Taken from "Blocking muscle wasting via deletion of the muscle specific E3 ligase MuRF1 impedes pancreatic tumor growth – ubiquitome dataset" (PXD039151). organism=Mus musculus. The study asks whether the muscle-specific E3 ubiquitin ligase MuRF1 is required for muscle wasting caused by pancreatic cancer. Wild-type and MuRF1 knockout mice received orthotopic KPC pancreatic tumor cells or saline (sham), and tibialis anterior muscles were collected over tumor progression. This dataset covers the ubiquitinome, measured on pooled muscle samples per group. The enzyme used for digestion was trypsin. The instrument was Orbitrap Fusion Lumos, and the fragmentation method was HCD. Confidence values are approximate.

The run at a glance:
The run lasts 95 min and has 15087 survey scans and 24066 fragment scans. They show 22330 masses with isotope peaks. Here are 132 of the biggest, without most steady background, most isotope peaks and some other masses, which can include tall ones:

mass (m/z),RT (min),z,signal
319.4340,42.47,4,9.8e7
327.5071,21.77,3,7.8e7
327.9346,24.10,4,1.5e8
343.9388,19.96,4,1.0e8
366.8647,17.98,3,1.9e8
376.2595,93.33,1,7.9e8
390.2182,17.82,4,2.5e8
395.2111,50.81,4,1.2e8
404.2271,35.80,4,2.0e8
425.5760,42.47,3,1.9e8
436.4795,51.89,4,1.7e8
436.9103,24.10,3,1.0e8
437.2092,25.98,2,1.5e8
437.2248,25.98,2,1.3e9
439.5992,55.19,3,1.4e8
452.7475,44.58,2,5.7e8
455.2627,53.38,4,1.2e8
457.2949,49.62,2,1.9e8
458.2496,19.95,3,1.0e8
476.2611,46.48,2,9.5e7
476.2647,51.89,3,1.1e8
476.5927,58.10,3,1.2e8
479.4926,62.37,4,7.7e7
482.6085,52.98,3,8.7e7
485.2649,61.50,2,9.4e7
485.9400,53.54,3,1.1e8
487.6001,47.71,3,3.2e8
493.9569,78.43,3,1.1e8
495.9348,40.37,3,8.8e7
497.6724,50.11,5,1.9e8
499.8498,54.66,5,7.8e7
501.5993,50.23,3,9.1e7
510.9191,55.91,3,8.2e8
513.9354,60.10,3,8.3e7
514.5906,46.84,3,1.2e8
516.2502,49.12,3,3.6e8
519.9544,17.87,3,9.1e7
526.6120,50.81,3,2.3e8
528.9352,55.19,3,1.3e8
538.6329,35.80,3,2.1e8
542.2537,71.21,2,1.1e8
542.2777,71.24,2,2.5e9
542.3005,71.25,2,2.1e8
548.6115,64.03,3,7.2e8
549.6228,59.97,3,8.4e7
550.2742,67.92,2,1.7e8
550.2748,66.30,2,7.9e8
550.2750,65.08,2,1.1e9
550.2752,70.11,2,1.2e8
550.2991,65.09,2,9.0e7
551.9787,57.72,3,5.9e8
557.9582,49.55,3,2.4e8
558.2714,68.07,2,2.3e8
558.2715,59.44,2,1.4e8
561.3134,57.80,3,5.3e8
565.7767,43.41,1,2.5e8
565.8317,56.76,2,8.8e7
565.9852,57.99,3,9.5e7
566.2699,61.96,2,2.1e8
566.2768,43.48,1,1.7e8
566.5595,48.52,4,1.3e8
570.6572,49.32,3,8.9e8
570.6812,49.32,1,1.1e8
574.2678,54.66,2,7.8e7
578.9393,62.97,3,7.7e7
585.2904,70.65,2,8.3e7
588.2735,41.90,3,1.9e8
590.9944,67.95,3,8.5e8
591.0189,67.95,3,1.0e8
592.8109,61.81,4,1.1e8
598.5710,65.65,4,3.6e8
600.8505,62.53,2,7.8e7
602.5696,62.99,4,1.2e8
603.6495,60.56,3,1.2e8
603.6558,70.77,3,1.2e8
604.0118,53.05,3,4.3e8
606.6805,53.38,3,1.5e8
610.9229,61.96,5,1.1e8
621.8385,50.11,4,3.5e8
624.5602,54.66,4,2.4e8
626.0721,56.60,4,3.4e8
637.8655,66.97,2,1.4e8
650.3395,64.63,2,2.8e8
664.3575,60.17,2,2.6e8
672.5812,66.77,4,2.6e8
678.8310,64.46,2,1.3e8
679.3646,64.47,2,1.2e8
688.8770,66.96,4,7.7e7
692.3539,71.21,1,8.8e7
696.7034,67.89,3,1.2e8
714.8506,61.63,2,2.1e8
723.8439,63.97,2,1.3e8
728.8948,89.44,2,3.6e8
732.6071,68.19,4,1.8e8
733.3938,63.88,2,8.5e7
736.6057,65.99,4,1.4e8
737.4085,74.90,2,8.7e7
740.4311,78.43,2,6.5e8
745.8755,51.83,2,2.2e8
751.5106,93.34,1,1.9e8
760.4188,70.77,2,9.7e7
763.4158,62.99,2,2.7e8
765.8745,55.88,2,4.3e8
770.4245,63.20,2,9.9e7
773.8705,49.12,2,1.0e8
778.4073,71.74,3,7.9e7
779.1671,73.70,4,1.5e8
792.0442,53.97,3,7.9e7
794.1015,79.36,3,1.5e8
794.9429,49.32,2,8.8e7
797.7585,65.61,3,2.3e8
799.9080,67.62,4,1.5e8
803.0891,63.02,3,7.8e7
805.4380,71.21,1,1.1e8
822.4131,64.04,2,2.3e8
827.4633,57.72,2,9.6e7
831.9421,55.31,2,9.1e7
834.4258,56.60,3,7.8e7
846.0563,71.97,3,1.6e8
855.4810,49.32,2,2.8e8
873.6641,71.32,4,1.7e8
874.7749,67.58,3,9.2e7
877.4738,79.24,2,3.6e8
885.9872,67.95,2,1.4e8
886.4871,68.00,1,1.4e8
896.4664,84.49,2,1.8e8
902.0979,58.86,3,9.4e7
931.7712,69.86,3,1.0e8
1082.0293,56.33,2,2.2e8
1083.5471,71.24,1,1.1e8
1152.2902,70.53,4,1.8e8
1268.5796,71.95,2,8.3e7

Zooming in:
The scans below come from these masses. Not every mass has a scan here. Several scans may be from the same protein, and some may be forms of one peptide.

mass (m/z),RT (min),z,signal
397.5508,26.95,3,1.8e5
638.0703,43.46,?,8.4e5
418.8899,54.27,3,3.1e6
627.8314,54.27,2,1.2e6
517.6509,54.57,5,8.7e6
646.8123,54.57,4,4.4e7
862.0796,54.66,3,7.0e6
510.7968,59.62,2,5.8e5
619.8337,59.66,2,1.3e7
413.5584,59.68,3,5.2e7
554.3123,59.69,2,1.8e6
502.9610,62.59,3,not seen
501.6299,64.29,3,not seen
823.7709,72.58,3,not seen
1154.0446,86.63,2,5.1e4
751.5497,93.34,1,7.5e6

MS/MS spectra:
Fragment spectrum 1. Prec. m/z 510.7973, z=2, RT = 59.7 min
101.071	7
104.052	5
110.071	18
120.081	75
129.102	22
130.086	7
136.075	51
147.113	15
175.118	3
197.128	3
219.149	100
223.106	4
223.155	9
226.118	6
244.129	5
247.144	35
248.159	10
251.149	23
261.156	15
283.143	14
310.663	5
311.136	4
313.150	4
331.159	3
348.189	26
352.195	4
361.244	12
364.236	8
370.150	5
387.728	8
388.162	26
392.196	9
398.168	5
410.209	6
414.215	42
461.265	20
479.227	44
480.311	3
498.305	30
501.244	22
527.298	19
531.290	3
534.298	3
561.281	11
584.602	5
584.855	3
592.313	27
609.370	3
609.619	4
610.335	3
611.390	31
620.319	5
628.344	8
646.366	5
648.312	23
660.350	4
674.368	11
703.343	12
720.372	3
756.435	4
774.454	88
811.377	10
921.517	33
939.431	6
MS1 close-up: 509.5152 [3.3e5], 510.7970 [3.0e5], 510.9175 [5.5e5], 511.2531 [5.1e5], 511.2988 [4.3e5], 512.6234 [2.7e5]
Fragment matches: [(110.071, "immonium H"), (120.081, "immonium F"), (129.102, "y1-H2O"), (130.086, "y1-NH3"), (136.075, "immonium Y"), (147.113, "y1"), (219.149, "a2"), (223.155, "int. LH-CO"), (247.144, "b2"), (248.159, "y2"), (251.149, "int. LH"), (283.143, "int. FY-CO"), (311.136, "int. FY"), (361.244, "y3"), (364.236, "int. LHI"), (387.728, "y6(2+)"), (392.196, "b3-H2O"), (410.209, "b3"), (414.215, "int. YLH"), (461.265, "y7(2+)"), (498.305, "y4"), (527.298, "int. YLHI"), (561.281, "int. FYLH"), (611.390, "y5"), (660.350, "b5"), (756.435, "y6-H2O"), (774.454, "y6"), (921.517, "y7")]
Proposed sequence: VFYLHITK (99%)
From: Titin (Ttn, A2ASS6)

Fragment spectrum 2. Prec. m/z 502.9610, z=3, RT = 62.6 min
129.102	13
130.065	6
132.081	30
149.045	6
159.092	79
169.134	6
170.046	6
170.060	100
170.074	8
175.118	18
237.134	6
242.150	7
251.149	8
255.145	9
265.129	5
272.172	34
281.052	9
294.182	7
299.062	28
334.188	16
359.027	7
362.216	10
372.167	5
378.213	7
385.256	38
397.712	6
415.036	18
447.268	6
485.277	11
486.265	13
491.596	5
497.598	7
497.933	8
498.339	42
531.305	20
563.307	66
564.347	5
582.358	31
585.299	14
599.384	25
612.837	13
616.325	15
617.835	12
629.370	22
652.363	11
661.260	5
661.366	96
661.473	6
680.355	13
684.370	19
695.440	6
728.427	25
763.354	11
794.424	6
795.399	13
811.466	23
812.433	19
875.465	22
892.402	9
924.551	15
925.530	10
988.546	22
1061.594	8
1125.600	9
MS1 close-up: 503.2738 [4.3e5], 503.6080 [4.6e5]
Fragment matches: [(129.102, "y1-H2O"), (159.092, "immonium W"), (242.150, "b5(2+)"), (294.182, "y2"), (397.712, "y6-H2O(2+)"), (564.347, "b6-H2O"), (582.358, "b6"), (585.299, "y4"), (684.370, "y5"), (695.440, "b7"), (794.424, "y6-H2O"), (795.399, "y6-NH3"), (812.433, "y6"), (925.530, "y7")]
Proposed sequence: LKGSPVIQVTW[Trp->Kynurenin]FK (85%)
From: Titin (Ttn, A2ASS6)

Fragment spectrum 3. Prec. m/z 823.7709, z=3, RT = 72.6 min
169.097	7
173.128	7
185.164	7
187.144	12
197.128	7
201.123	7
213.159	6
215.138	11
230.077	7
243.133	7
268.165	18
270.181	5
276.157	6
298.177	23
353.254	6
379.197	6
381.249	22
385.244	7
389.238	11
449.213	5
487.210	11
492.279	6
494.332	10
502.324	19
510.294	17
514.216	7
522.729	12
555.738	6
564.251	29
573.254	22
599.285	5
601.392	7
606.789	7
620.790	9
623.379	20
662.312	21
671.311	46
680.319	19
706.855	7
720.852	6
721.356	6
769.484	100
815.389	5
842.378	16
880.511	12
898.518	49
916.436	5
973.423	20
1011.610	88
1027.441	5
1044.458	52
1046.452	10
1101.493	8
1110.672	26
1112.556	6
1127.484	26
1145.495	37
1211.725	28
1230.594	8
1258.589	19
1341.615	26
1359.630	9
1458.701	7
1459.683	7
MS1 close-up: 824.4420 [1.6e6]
Fragment matches: [(169.097, "int. PA"), (173.128, "int. TV-CO"), (185.164, "int. VL-CO"), (187.144, "int. TL-CO"), (197.128, "int. TL-H2O"), (201.123, "int. TV"), (213.159, "int. VL"), (215.138, "int. TL"), (230.077, "b2"), (243.133, "int. LE"), (268.165, "int. PAV"), (276.157, "y2"), (381.249, "int. PAVI"), (385.244, "y7(2+)"), (389.238, "y3"), (487.210, "b9(2+)"), (494.332, "int. PAVII"), (502.324, "y4"), (514.216, "b10-NH3(2+)"), (522.729, "b10(2+)"), (564.251, "b11-H2O(2+)"), (573.254, "b11(2+)"), (599.285, "b6"), (601.392, "y5"), (620.790, "b12-H2O(2+)"), (623.379, "int. PAVIIE"), (671.311, "b13-H2O(2+)"), (680.319, "b13(2+)"), (720.852, "b14-H2O(2+)"), (721.356, "b14-H2O(2+)+i"), (769.484, "y7"), (842.378, "b8"), (880.511, "y8-H2O"), (898.518, "y8"), (973.423, "b9"), (1011.610, "y9"), (1027.441, "b10-NH3"), (1044.458, "b10"), (1110.672, "y10"), (1127.484, "b11-H2O"), (1145.495, "b11"), (1211.725, "y11"), (1230.594, "a12"), (1258.589, "b12"), (1341.615, "b13-H2O"), (1359.630, "b13"), (1458.701, "b14")]
Proposed sequence: NDGGVRENMATLTVLEPAVIIEK (99%)
From: Titin (Ttn, A2ASS6)

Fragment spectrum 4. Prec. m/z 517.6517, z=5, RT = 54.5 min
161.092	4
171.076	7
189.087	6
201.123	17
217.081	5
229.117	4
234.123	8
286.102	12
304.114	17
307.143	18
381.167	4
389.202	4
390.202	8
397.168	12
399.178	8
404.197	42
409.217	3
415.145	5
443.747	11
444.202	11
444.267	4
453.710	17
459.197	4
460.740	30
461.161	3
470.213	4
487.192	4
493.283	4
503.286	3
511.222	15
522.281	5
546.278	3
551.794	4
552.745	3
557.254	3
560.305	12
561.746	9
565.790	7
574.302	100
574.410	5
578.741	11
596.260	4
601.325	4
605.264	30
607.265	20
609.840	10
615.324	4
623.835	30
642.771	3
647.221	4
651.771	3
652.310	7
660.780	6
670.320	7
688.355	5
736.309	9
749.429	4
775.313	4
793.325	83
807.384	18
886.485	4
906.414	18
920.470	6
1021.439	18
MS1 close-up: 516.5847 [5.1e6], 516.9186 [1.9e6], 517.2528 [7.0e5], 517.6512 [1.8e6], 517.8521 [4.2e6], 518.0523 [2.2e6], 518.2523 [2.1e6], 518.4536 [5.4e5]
Fragment matches: [(161.092, "int. ST-CO"), (171.076, "int. ST-H2O"), (189.087, "int. ST"), (201.123, "int. SI"), (217.081, "int. ES"), (229.117, "int. VE"), (234.123, "a2"), (286.102, "int. STD-H2O"), (304.114, "int. STD"), (307.143, "y2"), (381.167, "b3-H2O"), (397.168, "y6(2+)"), (399.178, "b3"), (404.197, "b7(2+)"), (409.217, "int. HASI"), (444.202, "y3"), (453.710, "y7(2+)"), (460.740, "b8(2+)"), (461.161, "int. YHC[Carbamidomethyl]"), (470.213, "b4"), (487.192, "int. GEYH"), (511.222, "y8(2+)"), (552.745, "y9-H2O(2+)"), (561.746, "y9(2+)"), (565.790, "b10-NH3(2+)"), (574.302, "b10(2+)"), (596.260, "y10-H2O(2+)"), (605.264, "y10(2+)"), (607.265, "y4"), (615.324, "b11-NH3(2+)"), (623.835, "b11(2+)"), (652.310, "b6-H2O"), (660.780, "y11-H2O(2+)"), (670.320, "b6"), (688.355, "b12(2+)"), (736.309, "y5"), (775.313, "y6-H2O"), (793.325, "y6"), (807.384, "b7"), (906.414, "y7"), (920.470, "b8"), (1021.439, "y8")]
Proposed sequence: NFHASIHILNVESTDIGEYHC[Carbamidomethyl]K (99%)
From: Titin (Ttn, A2ASS6)

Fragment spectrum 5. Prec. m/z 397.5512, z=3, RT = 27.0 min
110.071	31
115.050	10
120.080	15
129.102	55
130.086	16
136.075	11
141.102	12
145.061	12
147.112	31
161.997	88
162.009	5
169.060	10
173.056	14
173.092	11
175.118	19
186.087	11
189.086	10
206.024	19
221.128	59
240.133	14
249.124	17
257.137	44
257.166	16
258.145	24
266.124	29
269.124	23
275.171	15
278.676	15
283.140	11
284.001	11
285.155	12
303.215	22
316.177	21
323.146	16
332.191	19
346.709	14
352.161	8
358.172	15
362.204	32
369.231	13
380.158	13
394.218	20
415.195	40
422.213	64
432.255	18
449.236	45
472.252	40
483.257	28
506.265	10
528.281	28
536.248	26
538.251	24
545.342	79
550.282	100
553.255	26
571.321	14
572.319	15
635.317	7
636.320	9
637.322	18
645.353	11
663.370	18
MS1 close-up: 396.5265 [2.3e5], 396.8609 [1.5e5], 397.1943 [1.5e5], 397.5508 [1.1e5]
Fragment matches: [(129.102, "y1-H2O"), (130.086, "y1-NH3"), (145.061, "a2"), (147.112, "y1"), (173.056, "b2"), (173.092, "y3-NH3(2+)"), (258.145, "y2-NH3"), (275.171, "y2"), (332.191, "y6(2+)"), (362.204, "y3"), (415.195, "b3"), (449.236, "y4"), (528.281, "b4"), (550.282, "y5"), (645.353, "y6-H2O"), (663.370, "y6")]
Proposed sequence: DGK[GG]LLTSSQK (99%)
From: Titin (Ttn, A2ASS6)

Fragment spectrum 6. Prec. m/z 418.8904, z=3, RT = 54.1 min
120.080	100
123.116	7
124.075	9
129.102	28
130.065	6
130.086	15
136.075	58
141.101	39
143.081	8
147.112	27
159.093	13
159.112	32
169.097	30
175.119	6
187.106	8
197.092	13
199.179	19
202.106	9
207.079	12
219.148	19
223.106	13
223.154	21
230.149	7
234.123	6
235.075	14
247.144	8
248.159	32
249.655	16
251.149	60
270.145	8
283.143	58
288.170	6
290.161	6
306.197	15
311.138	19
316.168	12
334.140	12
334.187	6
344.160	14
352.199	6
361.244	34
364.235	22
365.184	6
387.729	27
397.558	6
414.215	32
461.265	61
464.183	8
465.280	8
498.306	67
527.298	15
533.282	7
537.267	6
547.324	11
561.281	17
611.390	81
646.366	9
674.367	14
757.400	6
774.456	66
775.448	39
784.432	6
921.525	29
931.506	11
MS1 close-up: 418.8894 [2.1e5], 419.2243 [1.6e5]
Compared with scan 1, the neutral mass is about 234.07 Da heavier. Shared peaks include that scan's y2, y3, y4, y5, y6, y6(2+), y7 and y7(2+).
Fragment matches: [(120.080, "immonium F"), (129.102, "y1-H2O"), (130.086, "y1-NH3"), (136.075, "immonium Y"), (147.112, "y1"), (159.112, "int. SV-CO"), (169.097, "int. SV-H2O"), (187.106, "int. SV"), (207.079, "a2"), (219.148, "int. VF-CO"), (223.154, "int. LH-CO"), (230.149, "y2-H2O"), (235.075, "b2"), (247.144, "int. VF"), (248.159, "y2"), (249.655, "y4(2+)"), (251.149, "int. LH"), (270.145, "b3-CH4SO"), (283.143, "int. FY-CO"), (306.197, "y5(2+)"), (311.138, "int. FY"), (334.140, "b3"), (334.187, "int. HIT-H2O"), (352.199, "int. HIT"), (361.244, "y3"), (364.235, "int. LHI"), (387.729, "y6(2+)"), (397.558, "parent-CH4SO(3+)"), (414.215, "int. YLH"), (461.265, "y7(2+)"), (465.280, "int. LHIT"), (498.306, "y4"), (527.298, "int. YLHI"), (561.281, "int. FYLH"), (611.390, "y5"), (774.456, "y6"), (921.525, "y7")]
Proposed sequence: M[Oxidation]SVFYLHITK (99%)
From: Titin (Ttn, A2ASS6)

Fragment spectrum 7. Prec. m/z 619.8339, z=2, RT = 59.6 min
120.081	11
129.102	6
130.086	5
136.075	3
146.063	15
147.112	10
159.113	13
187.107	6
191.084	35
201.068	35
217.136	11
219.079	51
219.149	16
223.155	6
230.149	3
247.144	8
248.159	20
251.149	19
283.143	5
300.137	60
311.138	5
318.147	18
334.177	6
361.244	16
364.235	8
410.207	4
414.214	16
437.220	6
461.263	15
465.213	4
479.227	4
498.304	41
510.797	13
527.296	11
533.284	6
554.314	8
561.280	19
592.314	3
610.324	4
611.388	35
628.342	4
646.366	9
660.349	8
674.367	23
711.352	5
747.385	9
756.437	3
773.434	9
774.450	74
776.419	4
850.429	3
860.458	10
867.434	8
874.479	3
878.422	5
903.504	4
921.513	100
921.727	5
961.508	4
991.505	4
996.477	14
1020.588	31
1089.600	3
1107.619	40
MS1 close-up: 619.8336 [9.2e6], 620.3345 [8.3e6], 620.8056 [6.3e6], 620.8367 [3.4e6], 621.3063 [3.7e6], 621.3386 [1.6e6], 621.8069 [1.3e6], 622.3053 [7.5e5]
Against scan 6, this peptide measures about 16.00 Da lighter. Recurring here: scan 6's y1, y2, y3, y4, y5, y6, y7 and y7(2+). Moved by the same mass: scan 6's b2 to 219.079, b3 to 318.147.
Fragment matches: [(120.081, "immonium F"), (129.102, "y1-H2O"), (130.086, "y1-NH3"), (136.075, "immonium Y"), (147.112, "y1"), (159.113, "int. SV-CO"), (187.107, "int. SV"), (191.084, "a2"), (201.068, "b2-H2O"), (219.079, "b2"), (219.149, "int. VF-CO"), (223.155, "int. LH-CO"), (230.149, "y2-H2O"), (247.144, "int. VF"), (248.159, "y2"), (251.149, "int. LH"), (283.143, "int. FY-CO"), (300.137, "b3-H2O"), (311.138, "int. FY"), (318.147, "b3"), (334.177, "int. SVF"), (361.244, "y3"), (364.235, "int. LHI"), (410.207, "int. VFY"), (414.214, "int. YLH"), (437.220, "a4"), (461.263, "y7(2+)"), (465.213, "b4"), (498.304, "y4"), (510.797, "y8(2+)"), (527.296, "int. YLHI"), (554.314, "y9(2+)"), (561.280, "int. FYLH"), (611.388, "y5"), (756.437, "y6-H2O"), (774.450, "y6"), (850.429, "a7"), (878.422, "b7"), (903.504, "y7-H2O"), (921.513, "y7"), (991.505, "b8"), (1020.588, "y8"), (1089.600, "y9-H2O"), (1107.619, "y9")]
Proposed sequence: MSVFYLHITK (99%)
From: Titin (Ttn, A2ASS6)

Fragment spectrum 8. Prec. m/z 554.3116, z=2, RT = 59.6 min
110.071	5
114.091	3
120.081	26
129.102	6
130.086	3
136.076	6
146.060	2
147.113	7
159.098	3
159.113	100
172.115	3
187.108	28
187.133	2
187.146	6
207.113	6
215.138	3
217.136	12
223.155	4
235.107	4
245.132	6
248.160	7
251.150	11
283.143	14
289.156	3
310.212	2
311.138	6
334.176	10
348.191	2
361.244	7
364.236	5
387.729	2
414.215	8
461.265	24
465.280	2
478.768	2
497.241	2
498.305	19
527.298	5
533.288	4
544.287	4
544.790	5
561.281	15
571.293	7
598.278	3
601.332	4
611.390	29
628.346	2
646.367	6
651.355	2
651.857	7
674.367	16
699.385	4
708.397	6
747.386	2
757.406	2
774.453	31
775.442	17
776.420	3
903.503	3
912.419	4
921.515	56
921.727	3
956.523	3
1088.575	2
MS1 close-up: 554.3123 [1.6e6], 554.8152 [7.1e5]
Relative to scan 1, the neutral mass is about 87.03 Da heavier. Recurring here: that scan's y2, y3, y4, y5, y6, y6(2+), y7 and y7(2+). Moved by the same mass: that scan's b2 to 334.176 (b3 here), b3 to 497.241 (b4 here), b5 to 747.386 (b6 here).
Fragment matches: [(110.071, "immonium H"), (120.081, "immonium F"), (129.102, "y1-H2O"), (130.086, "y1-NH3"), (136.076, "immonium Y"), (147.113, "y1"), (159.113, "a2"), (187.108, "b2"), (187.146, "int. IT-CO"), (215.138, "int. IT"), (223.155, "int. LH-CO"), (248.160, "y2"), (251.150, "int. LH"), (283.143, "int. FY-CO"), (311.138, "int. FY"), (334.176, "b3"), (361.244, "y3"), (364.236, "int. LHI"), (387.729, "y6(2+)"), (414.215, "int. YLH"), (461.265, "y7(2+)"), (465.280, "int. LHIT"), (497.241, "b4"), (498.305, "y4"), (527.298, "int. YLHI"), (561.281, "int. FYLH"), (611.390, "y5"), (747.386, "b6"), (774.453, "y6"), (903.503, "y7-H2O"), (921.515, "y7")]
Proposed sequence: SVFYLHITK (99%)
From: Titin (Ttn, A2ASS6)

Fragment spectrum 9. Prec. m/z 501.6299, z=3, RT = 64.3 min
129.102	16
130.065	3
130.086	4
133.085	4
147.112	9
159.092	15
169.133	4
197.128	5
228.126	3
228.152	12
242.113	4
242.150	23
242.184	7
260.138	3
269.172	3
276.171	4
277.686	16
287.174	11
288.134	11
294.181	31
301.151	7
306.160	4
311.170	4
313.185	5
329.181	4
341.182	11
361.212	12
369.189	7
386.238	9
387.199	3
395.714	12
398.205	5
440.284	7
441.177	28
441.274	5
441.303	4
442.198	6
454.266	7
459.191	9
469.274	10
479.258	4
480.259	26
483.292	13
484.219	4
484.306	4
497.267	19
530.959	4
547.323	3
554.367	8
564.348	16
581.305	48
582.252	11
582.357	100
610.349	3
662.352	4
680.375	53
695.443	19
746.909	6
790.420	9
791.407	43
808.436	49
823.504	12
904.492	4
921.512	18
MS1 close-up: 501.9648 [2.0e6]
Compared with scan 2, this peptide measures about 3.99 Da lighter. The peaks in common include that scan's b5(2+), b6, b7 and y2. Shifted by that mass: scan 2's y4 to 581.305, y5 to 680.375, y6 to 808.436.
Fragment matches: [(129.102, "y1-H2O"), (130.086, "y1-NH3"), (147.112, "y1"), (159.092, "immonium W"), (169.133, "int. PV-CO"), (197.128, "int. PV"), (242.113, "int. GSP"), (242.150, "b5(2+)"), (242.184, "b2"), (260.138, "int. TW-CO"), (276.171, "y2-H2O"), (288.134, "int. TW"), (294.181, "y2"), (311.170, "int. QVT-H2O"), (329.181, "int. QVT"), (341.182, "int. GSPV"), (369.189, "int. VTW-H2O"), (386.238, "b4"), (387.199, "int. VTW"), (395.714, "y6-H2O(2+)"), (440.284, "int. VIQV"), (480.259, "y3"), (483.292, "b5"), (554.367, "a6"), (564.348, "b6-H2O"), (581.305, "y4"), (582.357, "b6"), (680.375, "y5"), (695.443, "b7"), (790.420, "y6-H2O"), (791.407, "y6-NH3"), (808.436, "y6"), (823.504, "b8"), (904.492, "y7-NH3"), (921.512, "y7")]
Proposed sequence: LKGSPVIQVTWFK (99%)
From: Titin (Ttn, A2ASS6)

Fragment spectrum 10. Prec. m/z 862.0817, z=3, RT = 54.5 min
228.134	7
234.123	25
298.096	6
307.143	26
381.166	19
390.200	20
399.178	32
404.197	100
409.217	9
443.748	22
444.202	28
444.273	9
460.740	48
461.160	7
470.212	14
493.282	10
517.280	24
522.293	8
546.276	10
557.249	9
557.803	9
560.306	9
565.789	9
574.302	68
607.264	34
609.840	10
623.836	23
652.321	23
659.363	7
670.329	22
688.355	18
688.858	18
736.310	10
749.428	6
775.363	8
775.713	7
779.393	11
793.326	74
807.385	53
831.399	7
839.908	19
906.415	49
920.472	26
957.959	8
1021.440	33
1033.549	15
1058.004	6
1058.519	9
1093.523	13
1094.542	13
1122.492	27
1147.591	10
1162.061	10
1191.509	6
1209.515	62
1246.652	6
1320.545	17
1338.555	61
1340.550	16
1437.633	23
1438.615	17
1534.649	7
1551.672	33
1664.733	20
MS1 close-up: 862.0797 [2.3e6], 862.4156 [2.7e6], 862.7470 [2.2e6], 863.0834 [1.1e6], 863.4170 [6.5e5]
The same neutral mass as scan 4, at another charge and at about the same time. Recurring here: that scan's b12(2+), y2, y3, y4, y5, y6, y7 and y8.
Fragment matches: [(228.134, "int. LN"), (234.123, "a2"), (298.096, "int. HC[Carbamidomethyl]"), (307.143, "y2"), (381.166, "b3-H2O"), (399.178, "b3"), (404.197, "b7(2+)"), (409.217, "int. HASI"), (444.202, "y3"), (460.740, "b8(2+)"), (461.160, "int. YHC[Carbamidomethyl]"), (470.212, "b4"), (517.280, "b9(2+)"), (557.249, "b5"), (565.789, "b10-NH3(2+)"), (574.302, "b10(2+)"), (607.264, "y4"), (623.836, "b11(2+)"), (652.321, "b6-H2O"), (670.329, "b6"), (688.355, "b12(2+)"), (688.858, "b12(2+)+i"), (736.310, "y5"), (779.393, "a7"), (793.326, "y6"), (807.385, "b7"), (831.399, "b15-NH3(2+)"), (839.908, "b15(2+)"), (906.415, "y7"), (920.472, "b8"), (957.959, "y16(2+)"), (1021.440, "y8"), (1033.549, "b9"), (1058.004, "y18(2+)"), (1093.523, "y19(2+)"), (1122.492, "y9"), (1147.591, "b10"), (1162.061, "y20(2+)"), (1191.509, "y10-H2O"), (1209.515, "y10"), (1246.652, "b11"), (1320.545, "y11-H2O"), (1338.555, "y11"), (1437.633, "y12"), (1534.649, "y13-NH3"), (1551.672, "y13"), (1664.733, "y14")]
Proposed sequence: NFHASIHILNVESTDIGEYHC[Carbamidomethyl]K (99%)
From: Titin (Ttn, A2ASS6)

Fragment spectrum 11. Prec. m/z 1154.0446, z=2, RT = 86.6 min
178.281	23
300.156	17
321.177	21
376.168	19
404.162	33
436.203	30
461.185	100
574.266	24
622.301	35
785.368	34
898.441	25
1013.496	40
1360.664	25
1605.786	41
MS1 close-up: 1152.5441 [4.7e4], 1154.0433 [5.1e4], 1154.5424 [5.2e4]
Fragment matches: [(300.156, "int. GLE"), (321.177, "y3"), (376.168, "a3"), (404.162, "b3"), (436.203, "y4"), (461.185, "b4"), (574.266, "b5"), (622.301, "y6"), (785.368, "y7"), (898.441, "y8")]
Proposed sequence: C[Pyro-carbamidomethyl]FIGLEGSTSFLNLYSVDSSK (40%)
From: Titin (Ttn, A2ASS6), if the peptide is right

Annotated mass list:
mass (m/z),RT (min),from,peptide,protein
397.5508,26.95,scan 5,DGK[GG]LLTSSQK,Ttn
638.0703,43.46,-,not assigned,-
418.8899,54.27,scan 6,M[Oxidation]SVFYLHITK,Ttn
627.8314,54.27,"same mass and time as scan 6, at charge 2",M[Oxidation]SVFYLHITK,Ttn
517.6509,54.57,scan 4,NFHASIHILNVESTDIGEYHC[Carbamidomethyl]K,Ttn
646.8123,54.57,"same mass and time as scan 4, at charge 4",NFHASIHILNVESTDIGEYHC[Carbamidomethyl]K,Ttn
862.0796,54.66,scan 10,NFHASIHILNVESTDIGEYHC[Carbamidomethyl]K,Ttn
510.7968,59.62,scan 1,VFYLHITK,Ttn
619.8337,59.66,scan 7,MSVFYLHITK,Ttn
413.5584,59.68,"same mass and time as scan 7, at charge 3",MSVFYLHITK,Ttn
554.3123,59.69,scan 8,SVFYLHITK,Ttn
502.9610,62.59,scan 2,LKGSPVIQVTW[Trp->Kynurenin]FK,Ttn
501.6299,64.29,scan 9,LKGSPVIQVTWFK,Ttn
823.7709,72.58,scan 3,NDGGVRENMATLTVLEPAVIIEK,Ttn
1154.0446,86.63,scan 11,C[Pyro-carbamidomethyl]FIGLEGSTSFLNLYSVDSSK (only a guess),"Ttn, if the peptide is right"
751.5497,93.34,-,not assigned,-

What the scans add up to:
- Scans 1, 2, 3, 4, 5, 6, 7, 8, 9 and 10: 7 peptides of Titin (Ttn, A2ASS6). These scans cover residues 4649-4661, 5895-5904, 6457-6478, 6575-6597 and 6628-6637 of its 35213 residues. Scan 11 may belong here too.